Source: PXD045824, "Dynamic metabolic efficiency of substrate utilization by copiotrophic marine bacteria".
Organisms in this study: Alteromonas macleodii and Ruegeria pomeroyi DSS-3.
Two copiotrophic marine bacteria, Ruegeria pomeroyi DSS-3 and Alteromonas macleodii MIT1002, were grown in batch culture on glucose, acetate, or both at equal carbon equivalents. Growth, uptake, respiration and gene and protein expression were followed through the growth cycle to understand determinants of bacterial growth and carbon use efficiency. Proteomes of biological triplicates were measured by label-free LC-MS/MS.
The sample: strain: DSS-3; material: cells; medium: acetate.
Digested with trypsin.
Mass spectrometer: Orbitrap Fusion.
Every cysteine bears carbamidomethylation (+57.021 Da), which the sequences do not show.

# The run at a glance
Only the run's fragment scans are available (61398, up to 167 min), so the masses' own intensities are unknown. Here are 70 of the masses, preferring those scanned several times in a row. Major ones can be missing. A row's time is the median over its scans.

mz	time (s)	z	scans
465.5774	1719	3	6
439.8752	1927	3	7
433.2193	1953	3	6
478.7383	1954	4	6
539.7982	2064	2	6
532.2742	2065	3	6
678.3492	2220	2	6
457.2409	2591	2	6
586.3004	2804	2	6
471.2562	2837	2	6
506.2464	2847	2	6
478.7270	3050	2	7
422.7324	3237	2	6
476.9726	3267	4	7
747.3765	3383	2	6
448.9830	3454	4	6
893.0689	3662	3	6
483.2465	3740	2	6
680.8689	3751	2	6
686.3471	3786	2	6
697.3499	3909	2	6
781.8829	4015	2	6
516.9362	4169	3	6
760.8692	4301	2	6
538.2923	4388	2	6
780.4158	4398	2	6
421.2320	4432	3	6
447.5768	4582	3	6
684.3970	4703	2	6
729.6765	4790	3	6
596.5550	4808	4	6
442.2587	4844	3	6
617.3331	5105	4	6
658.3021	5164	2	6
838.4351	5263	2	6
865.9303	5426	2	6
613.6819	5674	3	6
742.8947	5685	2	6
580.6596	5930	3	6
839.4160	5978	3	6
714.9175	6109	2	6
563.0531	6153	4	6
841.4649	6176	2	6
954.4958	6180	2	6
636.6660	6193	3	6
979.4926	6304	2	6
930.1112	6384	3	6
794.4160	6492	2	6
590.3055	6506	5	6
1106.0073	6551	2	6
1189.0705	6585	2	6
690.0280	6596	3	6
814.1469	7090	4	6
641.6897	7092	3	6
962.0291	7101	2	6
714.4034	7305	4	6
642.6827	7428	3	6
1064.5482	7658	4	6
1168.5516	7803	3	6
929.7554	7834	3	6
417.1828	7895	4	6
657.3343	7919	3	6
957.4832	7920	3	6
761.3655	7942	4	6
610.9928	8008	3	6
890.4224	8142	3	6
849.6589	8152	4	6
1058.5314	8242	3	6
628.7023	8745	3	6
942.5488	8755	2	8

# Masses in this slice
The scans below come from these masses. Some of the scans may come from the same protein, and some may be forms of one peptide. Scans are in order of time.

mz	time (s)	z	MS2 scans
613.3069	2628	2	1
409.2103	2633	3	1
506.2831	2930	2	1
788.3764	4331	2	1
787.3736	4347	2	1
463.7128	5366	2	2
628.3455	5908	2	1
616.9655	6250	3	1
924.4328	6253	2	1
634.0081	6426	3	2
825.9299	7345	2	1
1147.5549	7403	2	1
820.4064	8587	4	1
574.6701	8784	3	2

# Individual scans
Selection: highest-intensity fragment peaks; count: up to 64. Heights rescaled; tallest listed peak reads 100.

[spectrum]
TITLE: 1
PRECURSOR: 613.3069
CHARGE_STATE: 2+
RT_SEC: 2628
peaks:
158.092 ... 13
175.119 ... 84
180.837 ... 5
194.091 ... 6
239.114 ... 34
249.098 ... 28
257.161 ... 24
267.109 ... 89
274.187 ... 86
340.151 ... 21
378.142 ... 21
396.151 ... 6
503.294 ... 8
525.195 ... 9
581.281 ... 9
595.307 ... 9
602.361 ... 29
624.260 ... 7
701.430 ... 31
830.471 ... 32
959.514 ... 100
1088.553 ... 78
Peptide call: HEEEVVTGVAR
Reliability: probable, 90%
From: D-beta-hydroxybutyrate dehydrogenase (bdh-2, Q5LPM5)
Peak annotations:
158.092 y1-NH3
175.119 y1
239.114 a2
249.098 b2-H2O
267.109 b2
378.142 b3-H2O
396.151 b3
503.294 y5
525.195 b4
602.361 y6
624.260 b5
701.430 y7
830.471 y8
959.514 y9
1088.553 y10

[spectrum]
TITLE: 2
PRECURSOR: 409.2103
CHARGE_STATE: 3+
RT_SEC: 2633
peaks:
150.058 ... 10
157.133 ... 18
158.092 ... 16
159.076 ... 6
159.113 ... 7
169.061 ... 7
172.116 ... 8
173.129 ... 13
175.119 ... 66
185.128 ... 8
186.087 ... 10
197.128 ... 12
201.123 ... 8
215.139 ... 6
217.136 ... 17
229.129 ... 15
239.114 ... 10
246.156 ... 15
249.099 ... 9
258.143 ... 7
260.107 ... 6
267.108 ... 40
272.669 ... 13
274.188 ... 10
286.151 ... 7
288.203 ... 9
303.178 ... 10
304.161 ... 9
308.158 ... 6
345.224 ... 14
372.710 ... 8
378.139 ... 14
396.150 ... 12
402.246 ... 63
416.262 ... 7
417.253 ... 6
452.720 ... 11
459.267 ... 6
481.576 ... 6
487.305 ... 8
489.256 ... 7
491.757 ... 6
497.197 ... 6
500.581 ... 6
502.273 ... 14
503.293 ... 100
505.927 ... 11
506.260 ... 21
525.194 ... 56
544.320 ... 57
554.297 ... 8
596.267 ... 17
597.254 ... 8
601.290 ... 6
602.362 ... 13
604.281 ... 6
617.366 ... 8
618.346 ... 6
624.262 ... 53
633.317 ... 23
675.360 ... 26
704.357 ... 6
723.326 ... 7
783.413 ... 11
Same neutral mass as scan 1, in a different charge state and at about the same time. Shared peaks include scan 1's b2, b3, b4, b5, y1, y5 and y6.
Peptide call: HEEEVVTGVAR
Reliability: secure, 99%
From: D-beta-hydroxybutyrate dehydrogenase (bdh-2, Q5LPM5)
Peak annotations:
158.092 y1-NH3
159.076 int(TG)
173.129 int(VT-CO)
175.119 y1
201.123 int(VT)
229.129 y2-NH3
239.114 a2
246.156 y2
249.099 b2-H2O
258.143 int(VTG)
267.108 b2
345.224 y3
378.139 b3-H2O
396.150 b3
402.246 y4
497.197 a4
503.293 y5
525.194 b4
596.267 a5
602.362 y6
624.262 b5
723.326 b6

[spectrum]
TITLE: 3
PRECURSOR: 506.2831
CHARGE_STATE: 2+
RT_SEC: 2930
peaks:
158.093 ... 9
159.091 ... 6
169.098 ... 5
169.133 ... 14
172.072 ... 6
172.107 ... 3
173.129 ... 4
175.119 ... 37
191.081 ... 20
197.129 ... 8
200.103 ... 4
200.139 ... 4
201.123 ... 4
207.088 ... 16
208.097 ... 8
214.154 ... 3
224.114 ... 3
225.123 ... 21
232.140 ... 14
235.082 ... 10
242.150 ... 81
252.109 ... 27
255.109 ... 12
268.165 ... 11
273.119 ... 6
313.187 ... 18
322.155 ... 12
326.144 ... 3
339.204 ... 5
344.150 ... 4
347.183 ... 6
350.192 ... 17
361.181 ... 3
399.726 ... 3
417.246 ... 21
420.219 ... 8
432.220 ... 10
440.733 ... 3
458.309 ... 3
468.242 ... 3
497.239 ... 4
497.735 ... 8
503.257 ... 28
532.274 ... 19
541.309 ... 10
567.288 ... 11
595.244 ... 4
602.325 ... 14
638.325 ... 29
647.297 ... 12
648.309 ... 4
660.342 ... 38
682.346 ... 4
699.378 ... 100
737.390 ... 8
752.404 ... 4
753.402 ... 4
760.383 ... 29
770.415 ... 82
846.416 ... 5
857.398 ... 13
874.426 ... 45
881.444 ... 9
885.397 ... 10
Peptide call: LQAPVAAEGR
Reliability: secure, 99%
From: [acyl-carrier-protein] S-malonyltransferase (SPO0586, Q5LVV9)
Peak annotations:
158.093 y1-NH3
169.098 int(AP)
169.133 int(PV-CO)
172.107 int(QA-CO)
175.119 y1
197.129 int(PV)
200.103 int(QA)
214.154 a2
225.123 b2-NH3
232.140 y2
242.150 b2
268.165 int(APV)
313.187 b3
339.204 int(APVA)
350.192 y7++
361.181 y3
432.220 y4
440.733 y9-H2O++
468.242 int(PVAAE)
503.257 y5
602.325 y6
682.346 y7-NH3
699.378 y7
752.404 y8-H2O
770.415 y8
881.444 y9-NH3
Likely also present: GNTVAFGSTR (2+), giving b2 172.072, b3 273.119, y4 420.219, y5 567.288, y6 638.325, y7 737.390

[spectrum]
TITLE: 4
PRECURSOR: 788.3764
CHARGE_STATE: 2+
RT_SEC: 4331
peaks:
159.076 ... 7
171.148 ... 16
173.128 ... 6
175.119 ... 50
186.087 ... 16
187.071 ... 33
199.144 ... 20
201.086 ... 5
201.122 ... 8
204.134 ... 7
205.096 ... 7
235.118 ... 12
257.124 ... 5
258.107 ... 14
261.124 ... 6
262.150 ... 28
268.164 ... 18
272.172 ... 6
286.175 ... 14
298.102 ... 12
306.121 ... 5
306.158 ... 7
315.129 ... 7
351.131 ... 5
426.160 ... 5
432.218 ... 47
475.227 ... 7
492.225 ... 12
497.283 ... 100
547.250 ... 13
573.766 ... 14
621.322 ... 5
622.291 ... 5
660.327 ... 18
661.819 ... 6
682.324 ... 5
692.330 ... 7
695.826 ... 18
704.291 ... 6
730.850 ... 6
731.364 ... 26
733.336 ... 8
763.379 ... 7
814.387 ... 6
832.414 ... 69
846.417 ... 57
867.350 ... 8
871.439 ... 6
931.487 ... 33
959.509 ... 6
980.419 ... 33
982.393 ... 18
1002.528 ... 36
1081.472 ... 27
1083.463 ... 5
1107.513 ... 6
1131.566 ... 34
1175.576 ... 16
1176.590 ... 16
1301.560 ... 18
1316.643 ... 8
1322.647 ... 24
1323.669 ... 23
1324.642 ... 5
Peptide call: GEAGQEAVTALDGAER selected as M+2
Reliability: secure, 99%
From: [acyl-carrier-protein] S-malonyltransferase (SPO0586, Q5LVV9)
Peak annotations:
159.076 a2
175.119 y1
187.071 b2
257.124 int(AGQ)
258.107 b3
268.164 int(TAL-H2O)
286.175 int(TAL)
315.129 b4
426.160 b5-NH3
432.218 y4
547.250 y5
660.327 y6
731.364 y7
832.414 y8
931.487 y9
1002.528 y10
1131.566 y11
1316.643 y13

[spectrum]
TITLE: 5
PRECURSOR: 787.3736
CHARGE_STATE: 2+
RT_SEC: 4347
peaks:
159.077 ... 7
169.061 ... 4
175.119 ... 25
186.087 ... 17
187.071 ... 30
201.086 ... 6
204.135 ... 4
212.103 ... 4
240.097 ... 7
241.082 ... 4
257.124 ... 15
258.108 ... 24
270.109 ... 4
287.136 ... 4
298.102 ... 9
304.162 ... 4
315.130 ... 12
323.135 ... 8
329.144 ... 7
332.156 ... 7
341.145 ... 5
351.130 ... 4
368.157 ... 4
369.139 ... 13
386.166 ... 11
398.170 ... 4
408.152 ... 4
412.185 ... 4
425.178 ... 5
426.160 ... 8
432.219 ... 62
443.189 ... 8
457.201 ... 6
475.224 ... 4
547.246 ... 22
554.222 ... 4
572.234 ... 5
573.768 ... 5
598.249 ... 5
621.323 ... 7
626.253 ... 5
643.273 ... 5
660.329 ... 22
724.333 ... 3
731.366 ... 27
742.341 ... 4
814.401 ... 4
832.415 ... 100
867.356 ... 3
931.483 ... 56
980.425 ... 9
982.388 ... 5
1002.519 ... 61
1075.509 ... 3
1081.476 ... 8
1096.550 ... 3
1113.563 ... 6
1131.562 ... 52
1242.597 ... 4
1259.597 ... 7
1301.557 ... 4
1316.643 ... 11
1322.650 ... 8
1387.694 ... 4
Peptide call: GEAGQEAVTALDGAER
Reliability: secure, 99%
From: [acyl-carrier-protein] S-malonyltransferase (SPO0586, Q5LVV9)
Peak annotations:
159.077 a2
169.061 b2-H2O
175.119 y1
186.087 int(GQ)
187.071 b2
201.086 int(EA)
240.097 b3-H2O
257.124 int(AGQ)
258.108 b3
287.136 y2-NH3
304.162 y2
315.130 b4
329.144 int(QEA)
386.166 int(EAGQ)
425.178 b5-H2O
426.160 b5-NH3
432.219 y4
443.189 b5
547.246 y5
554.222 b6-H2O
572.234 b6
643.273 b7
660.329 y6
731.366 y7
742.341 b8
814.401 y8-H2O
832.415 y8
931.483 y9
1002.519 y10
1131.562 y11
1242.597 y12-NH3
1316.643 y13

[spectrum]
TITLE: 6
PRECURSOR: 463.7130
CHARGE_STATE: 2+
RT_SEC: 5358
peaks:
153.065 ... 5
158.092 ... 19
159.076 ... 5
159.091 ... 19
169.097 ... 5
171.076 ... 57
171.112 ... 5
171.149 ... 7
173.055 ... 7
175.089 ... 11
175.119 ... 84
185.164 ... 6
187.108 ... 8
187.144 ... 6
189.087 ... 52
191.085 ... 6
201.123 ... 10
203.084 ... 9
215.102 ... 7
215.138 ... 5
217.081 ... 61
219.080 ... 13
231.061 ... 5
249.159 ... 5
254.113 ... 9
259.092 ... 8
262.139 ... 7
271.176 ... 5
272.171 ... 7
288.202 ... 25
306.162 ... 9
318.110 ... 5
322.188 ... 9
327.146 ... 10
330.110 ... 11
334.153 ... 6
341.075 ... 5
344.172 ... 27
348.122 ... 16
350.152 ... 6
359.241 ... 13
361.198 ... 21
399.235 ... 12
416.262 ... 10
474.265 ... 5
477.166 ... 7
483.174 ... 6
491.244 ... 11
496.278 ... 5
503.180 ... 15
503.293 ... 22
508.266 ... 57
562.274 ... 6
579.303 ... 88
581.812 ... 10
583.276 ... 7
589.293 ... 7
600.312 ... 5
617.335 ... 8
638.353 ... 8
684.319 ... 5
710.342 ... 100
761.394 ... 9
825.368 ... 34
Peptide call: TDMAFWR
Reliability: secure, 99%
From: D-beta-hydroxybutyrate dehydrogenase (bdh-2, Q5LPM5)
Peak annotations:
158.092 y1-NH3
159.091 immonium W
175.089 int(MA-CO)
175.119 y1
189.087 a2
203.084 int(MA)
217.081 b2
306.162 int(FW-CO)
318.110 int(DMA)
330.110 b3-H2O
334.153 int(FW)
344.172 y2-NH3
348.122 b3
350.152 int(MAF)
361.198 y2
491.244 y3-NH3
508.266 y3
562.274 y4-NH3
579.303 y4
710.342 y5
825.368 y6

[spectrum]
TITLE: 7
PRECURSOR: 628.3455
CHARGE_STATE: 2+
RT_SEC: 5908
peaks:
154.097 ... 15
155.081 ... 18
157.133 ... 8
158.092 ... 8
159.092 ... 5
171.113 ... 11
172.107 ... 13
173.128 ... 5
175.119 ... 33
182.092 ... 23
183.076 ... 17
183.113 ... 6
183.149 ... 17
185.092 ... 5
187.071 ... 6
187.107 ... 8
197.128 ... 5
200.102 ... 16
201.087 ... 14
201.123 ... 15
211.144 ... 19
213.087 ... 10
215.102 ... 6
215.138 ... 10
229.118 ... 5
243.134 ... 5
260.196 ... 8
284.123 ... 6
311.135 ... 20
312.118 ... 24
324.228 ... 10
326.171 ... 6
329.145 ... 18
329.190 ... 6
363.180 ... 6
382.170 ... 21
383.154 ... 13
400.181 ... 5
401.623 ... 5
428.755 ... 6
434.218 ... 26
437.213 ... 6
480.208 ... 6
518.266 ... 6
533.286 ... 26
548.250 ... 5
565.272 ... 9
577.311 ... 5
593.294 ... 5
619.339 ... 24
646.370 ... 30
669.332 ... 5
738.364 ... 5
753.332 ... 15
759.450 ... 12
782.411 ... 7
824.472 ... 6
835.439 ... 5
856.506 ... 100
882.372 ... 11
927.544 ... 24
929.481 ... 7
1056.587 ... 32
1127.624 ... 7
Peptide call: QAEAPLLVAMGR
Reliability: secure, 99%
From: [acyl-carrier-protein] S-malonyltransferase (SPO0586, Q5LVV9)
Peak annotations:
158.092 y1-NH3
171.113 int(VA)
172.107 a2
175.119 y1
182.092 b2-H2O
183.076 b2-NH3
183.149 int(PL-CO)
200.102 b2
201.087 int(AE)
211.144 int(PL)
311.135 b3-H2O
312.118 b3-NH3
324.228 int(PLL)
329.145 b3
363.180 y3
382.170 b4-H2O
383.154 b4-NH3
400.181 b4
428.755 y8++
434.218 y4
480.208 b5-NH3
533.286 y5
593.294 b6-NH3
619.339 parent-H2O++
646.370 y6
759.450 y7
856.506 y8
927.544 y9
1056.587 y10
1127.624 y11

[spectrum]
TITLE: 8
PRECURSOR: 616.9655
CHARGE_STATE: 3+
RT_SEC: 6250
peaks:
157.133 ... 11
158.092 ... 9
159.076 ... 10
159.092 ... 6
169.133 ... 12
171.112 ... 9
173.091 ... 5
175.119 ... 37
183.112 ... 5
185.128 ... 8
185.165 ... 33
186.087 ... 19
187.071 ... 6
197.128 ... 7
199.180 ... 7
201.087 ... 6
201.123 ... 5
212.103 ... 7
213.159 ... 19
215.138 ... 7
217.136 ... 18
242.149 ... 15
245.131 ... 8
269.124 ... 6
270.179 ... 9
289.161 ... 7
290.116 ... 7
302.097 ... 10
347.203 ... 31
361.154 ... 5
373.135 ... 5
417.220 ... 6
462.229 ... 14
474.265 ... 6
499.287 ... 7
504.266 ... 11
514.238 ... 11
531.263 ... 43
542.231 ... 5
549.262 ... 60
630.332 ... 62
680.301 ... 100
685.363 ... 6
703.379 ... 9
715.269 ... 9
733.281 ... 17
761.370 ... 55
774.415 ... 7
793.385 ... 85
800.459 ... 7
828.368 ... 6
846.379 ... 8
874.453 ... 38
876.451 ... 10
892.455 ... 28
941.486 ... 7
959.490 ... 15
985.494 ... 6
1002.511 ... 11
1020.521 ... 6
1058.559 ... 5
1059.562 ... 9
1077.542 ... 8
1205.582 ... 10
Peptide call: TGMAADDALQLMVNQNR selected as M+1
Reliability: secure, 99%
From: D-beta-hydroxybutyrate dehydrogenase (bdh-2, Q5LPM5)
Peak annotations:
158.092 y1-NH3
159.076 b2
175.119 y1
289.161 y2
290.116 b3
302.097 int(ADD)
361.154 b4
373.135 int(AADD)
417.220 y3
514.238 y4-NH3
531.263 y4
630.332 y5
715.269 b8-H2O
733.281 b8
761.370 y6
874.453 y7
985.494 y8-NH3
1002.511 y8

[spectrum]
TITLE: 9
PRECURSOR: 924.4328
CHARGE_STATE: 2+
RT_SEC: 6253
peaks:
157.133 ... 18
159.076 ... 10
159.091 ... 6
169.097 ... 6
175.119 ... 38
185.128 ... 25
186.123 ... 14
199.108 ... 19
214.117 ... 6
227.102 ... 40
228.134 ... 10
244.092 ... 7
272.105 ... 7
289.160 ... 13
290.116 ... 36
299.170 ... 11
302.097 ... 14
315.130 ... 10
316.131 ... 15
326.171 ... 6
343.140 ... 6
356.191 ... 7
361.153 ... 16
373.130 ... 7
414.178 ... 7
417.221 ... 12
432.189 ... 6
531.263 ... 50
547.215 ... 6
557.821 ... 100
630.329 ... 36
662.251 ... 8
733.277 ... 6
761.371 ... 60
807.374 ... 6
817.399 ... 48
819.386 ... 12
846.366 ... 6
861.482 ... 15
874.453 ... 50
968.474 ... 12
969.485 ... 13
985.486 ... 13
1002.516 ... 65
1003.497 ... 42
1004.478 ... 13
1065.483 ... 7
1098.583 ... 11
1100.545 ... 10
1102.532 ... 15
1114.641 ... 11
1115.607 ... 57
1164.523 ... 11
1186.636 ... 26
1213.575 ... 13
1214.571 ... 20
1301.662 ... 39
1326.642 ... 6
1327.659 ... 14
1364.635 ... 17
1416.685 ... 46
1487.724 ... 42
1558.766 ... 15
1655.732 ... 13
Peptide call: TGMAADDALQLMVNQNR
Reliability: probable, 90%
From: D-beta-hydroxybutyrate dehydrogenase (bdh-2, Q5LPM5)
Peak annotations:
157.133 int(AL-CO)
159.076 b2
175.119 y1
185.128 int(AL)
186.123 int(VN-CO)
214.117 int(VN)
272.105 b3-H2O
289.160 y2
290.116 b3
302.097 int(ADD)
343.140 b4-H2O
361.153 b4
414.178 b5-H2O
417.221 y3
432.189 b5
531.263 y4
547.215 b6
630.329 y5
662.251 b7
733.277 b8
761.371 y6
846.366 b9
874.453 y7
985.486 y8-NH3
1002.516 y8
1098.583 y9-NH3
1115.607 y9
1186.636 y10
1301.662 y11
1416.685 y12
1487.724 y13
1558.766 y14
1655.732 b16-H2O

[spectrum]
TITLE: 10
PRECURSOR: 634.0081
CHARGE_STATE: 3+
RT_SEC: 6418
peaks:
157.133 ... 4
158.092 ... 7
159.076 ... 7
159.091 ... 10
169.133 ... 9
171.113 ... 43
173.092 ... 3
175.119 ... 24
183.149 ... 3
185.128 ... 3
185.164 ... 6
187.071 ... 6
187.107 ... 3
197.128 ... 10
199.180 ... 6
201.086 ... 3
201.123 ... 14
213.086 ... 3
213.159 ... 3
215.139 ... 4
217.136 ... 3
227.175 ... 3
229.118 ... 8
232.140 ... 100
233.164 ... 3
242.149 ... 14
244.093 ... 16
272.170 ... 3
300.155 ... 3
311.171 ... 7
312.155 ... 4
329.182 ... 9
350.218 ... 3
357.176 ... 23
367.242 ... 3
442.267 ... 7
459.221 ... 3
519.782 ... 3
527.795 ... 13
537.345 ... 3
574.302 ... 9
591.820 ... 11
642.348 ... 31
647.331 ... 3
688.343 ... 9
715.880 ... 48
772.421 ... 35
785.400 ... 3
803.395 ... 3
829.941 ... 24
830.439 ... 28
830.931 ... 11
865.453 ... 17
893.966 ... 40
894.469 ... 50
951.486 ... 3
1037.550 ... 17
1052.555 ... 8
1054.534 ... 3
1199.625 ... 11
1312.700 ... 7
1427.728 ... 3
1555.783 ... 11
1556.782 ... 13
Peptide call: LGADLFTQPIRPMIDGR
Reliability: secure, 99%
From: [acyl-carrier-protein] S-malonyltransferase (SPO0586, Q5LVV9)
Peak annotations:
158.092 y1-NH3
159.076 int(AD-CO)
171.113 b2
175.119 y1
187.071 int(AD)
201.123 int(DL-CO)
229.118 int(DL)
232.140 y2
242.149 b3
244.093 int(GAD)
300.155 int(ADL)
329.182 a4
357.176 b4
367.242 int(PIR)
527.795 y9++
591.820 y10++
642.348 y11++
688.343 y6
715.880 y12++
772.421 y13++
829.941 y14++
830.439 y14++ isotope
865.453 y15++
893.966 y16++
894.469 y16++ isotope
1037.550 y9-NH3

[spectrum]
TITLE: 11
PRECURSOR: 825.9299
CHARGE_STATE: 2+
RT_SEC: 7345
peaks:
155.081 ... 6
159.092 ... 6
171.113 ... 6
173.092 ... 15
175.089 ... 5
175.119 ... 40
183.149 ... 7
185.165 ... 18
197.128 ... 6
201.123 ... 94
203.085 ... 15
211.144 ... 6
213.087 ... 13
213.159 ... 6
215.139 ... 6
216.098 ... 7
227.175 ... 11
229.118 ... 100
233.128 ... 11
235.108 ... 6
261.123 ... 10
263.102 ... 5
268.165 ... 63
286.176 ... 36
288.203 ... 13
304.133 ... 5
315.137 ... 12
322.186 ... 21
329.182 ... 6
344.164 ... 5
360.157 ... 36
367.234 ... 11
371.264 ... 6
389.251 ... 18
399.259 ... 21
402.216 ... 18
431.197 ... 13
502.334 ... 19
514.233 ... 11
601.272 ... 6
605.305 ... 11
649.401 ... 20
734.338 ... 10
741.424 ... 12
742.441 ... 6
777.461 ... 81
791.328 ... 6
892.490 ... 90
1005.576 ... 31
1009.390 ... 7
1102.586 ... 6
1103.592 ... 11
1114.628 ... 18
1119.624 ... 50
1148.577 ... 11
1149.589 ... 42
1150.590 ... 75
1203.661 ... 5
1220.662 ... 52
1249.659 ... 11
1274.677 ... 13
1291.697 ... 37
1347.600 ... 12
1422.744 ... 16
Peptide call: DIMATNLDGAFLTIR
Reliability: secure, 99%
From: D-beta-hydroxybutyrate dehydrogenase (bdh-2, Q5LPM5)
Peak annotations:
155.081 int(AT-H2O)
173.092 int(AT)
175.089 int(MA-CO)
175.119 y1
197.128 int(LT-H2O)
201.123 a2
203.085 int(MA)
215.139 int(LT)
216.098 int(TN)
229.118 b2
288.203 y2
304.133 int(MAT)
329.182 int(TNL)
360.157 b3
389.251 y3
431.197 b4
502.334 y4
514.233 b5-H2O
649.401 y5
777.461 y7
892.490 y8
1005.576 y9
1102.586 y10-NH3
1119.624 y10
1220.662 y11
1274.677 y12-NH3
1291.697 y12
1422.744 y13

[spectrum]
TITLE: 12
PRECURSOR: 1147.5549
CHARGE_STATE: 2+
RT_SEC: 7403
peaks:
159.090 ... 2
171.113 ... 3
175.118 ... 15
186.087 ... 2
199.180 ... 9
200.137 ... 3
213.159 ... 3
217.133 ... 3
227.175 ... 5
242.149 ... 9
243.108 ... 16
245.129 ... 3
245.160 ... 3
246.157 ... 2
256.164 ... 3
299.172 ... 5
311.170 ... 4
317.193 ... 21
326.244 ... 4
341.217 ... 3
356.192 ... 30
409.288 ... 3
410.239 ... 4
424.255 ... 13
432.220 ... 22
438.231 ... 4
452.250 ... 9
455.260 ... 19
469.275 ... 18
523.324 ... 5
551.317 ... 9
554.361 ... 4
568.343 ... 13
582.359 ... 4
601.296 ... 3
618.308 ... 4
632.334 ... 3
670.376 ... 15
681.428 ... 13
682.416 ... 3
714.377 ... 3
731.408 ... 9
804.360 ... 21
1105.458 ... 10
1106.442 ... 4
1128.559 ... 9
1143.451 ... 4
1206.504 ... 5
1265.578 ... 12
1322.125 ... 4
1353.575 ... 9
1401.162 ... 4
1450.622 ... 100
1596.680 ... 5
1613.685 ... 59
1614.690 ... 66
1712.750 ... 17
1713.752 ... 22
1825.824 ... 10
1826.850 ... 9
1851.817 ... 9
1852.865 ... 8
Peptide call: LIGGQLVYPFTGEDWADDAAR
Reliability: secure, 99%
From: [acyl-carrier-protein] S-malonyltransferase (SPO0586, Q5LVV9)
Peak annotations:
159.090 immonium W
171.113 int(IG)
175.118 y1
186.087 int(GQ)
199.180 a2
213.159 int(LV)
217.133 int(PF-CO)
227.175 b2
242.149 int(QL)
243.108 int(GGQ)
245.129 int(PF)
246.157 y2
299.172 int(GQL)
317.193 y3
341.217 b4
356.192 int(IGGQ)
432.220 y4
452.250 b5-NH3
469.275 b5
554.361 a6
582.359 b6
681.428 b7
804.360 y7
1105.458 y10
1206.504 y11
1353.575 y12
1450.622 y13
1613.685 y14
1614.690 y14 isotope
1712.750 y15
1713.752 y15 isotope
1825.824 y16

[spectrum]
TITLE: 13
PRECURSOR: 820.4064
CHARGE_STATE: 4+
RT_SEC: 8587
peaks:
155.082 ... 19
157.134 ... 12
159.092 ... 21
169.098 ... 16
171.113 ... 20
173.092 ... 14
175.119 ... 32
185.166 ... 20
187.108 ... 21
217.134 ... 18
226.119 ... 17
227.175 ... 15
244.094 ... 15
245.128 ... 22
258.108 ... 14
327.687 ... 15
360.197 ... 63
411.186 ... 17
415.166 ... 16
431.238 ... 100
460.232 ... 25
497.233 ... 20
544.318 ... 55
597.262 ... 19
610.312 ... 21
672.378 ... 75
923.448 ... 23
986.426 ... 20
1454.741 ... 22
Peptide call: unassigned

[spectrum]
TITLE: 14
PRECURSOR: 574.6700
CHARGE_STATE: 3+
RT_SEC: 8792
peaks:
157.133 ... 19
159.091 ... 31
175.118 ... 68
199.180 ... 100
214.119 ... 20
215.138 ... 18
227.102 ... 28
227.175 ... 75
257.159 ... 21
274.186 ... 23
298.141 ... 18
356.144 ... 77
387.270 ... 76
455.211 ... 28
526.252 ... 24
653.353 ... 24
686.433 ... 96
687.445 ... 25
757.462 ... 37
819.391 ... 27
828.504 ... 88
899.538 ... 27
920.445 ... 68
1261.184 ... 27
Peptide call: LIAPEEVAAAALWLVR
Reliability: secure, 99%
From: D-beta-hydroxybutyrate dehydrogenase (bdh-2, Q5LPM5)
Peak annotations:
159.091 immonium W
175.118 y1
199.180 a2
214.119 int(AAA)
227.102 int(PE)
227.175 b2
257.159 y2-NH3
274.186 y2
298.141 int(APE)
356.144 int(PEE)
387.270 y3
455.211 int(PEEV)
526.252 int(PEEVA)
653.353 b6
686.433 y5
757.462 y6
828.504 y7
899.538 y8

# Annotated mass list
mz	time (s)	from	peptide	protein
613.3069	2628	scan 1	HEEEVVTGVAR	bdh-2
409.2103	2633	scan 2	HEEEVVTGVAR	bdh-2
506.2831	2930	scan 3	LQAPVAAEGR	[acyl-carrier-protein] S-malonyltransferase (Q5LVV9)
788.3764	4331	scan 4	GEAGQEAVTALDGAER selected as M+2	[acyl-carrier-protein] S-malonyltransferase (Q5LVV9)
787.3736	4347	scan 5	GEAGQEAVTALDGAER	[acyl-carrier-protein] S-malonyltransferase (Q5LVV9)
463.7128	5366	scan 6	TDMAFWR	bdh-2
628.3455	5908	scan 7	QAEAPLLVAMGR	[acyl-carrier-protein] S-malonyltransferase (Q5LVV9)
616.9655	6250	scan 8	TGMAADDALQLMVNQNR selected as M+1	bdh-2
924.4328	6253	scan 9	TGMAADDALQLMVNQNR	bdh-2
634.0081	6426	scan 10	LGADLFTQPIRPMIDGR	[acyl-carrier-protein] S-malonyltransferase (Q5LVV9)
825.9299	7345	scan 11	DIMATNLDGAFLTIR	bdh-2
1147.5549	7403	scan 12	LIGGQLVYPFTGEDWADDAAR	[acyl-carrier-protein] S-malonyltransferase (Q5LVV9)
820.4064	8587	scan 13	no label	-
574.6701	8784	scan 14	LIAPEEVAAAALWLVR	bdh-2

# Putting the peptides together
- Scans 1, 2, 6, 8, 9, 11 and 14: 5 peptides of D-beta-hydroxybutyrate dehydrogenase (bdh-2, Q5LPM5). These scans cover residues 59-69, 95-116, 197-213 and 217-232 of its 250 residues.
- Scans 3, 4, 5, 7, 10 and 12: 5 peptides of [acyl-carrier-protein] S-malonyltransferase (SPO0586, Q5LVV9). These scans cover residues 42-57, 130-150, 216-225, 228-244 and 324-335 of its 345 residues.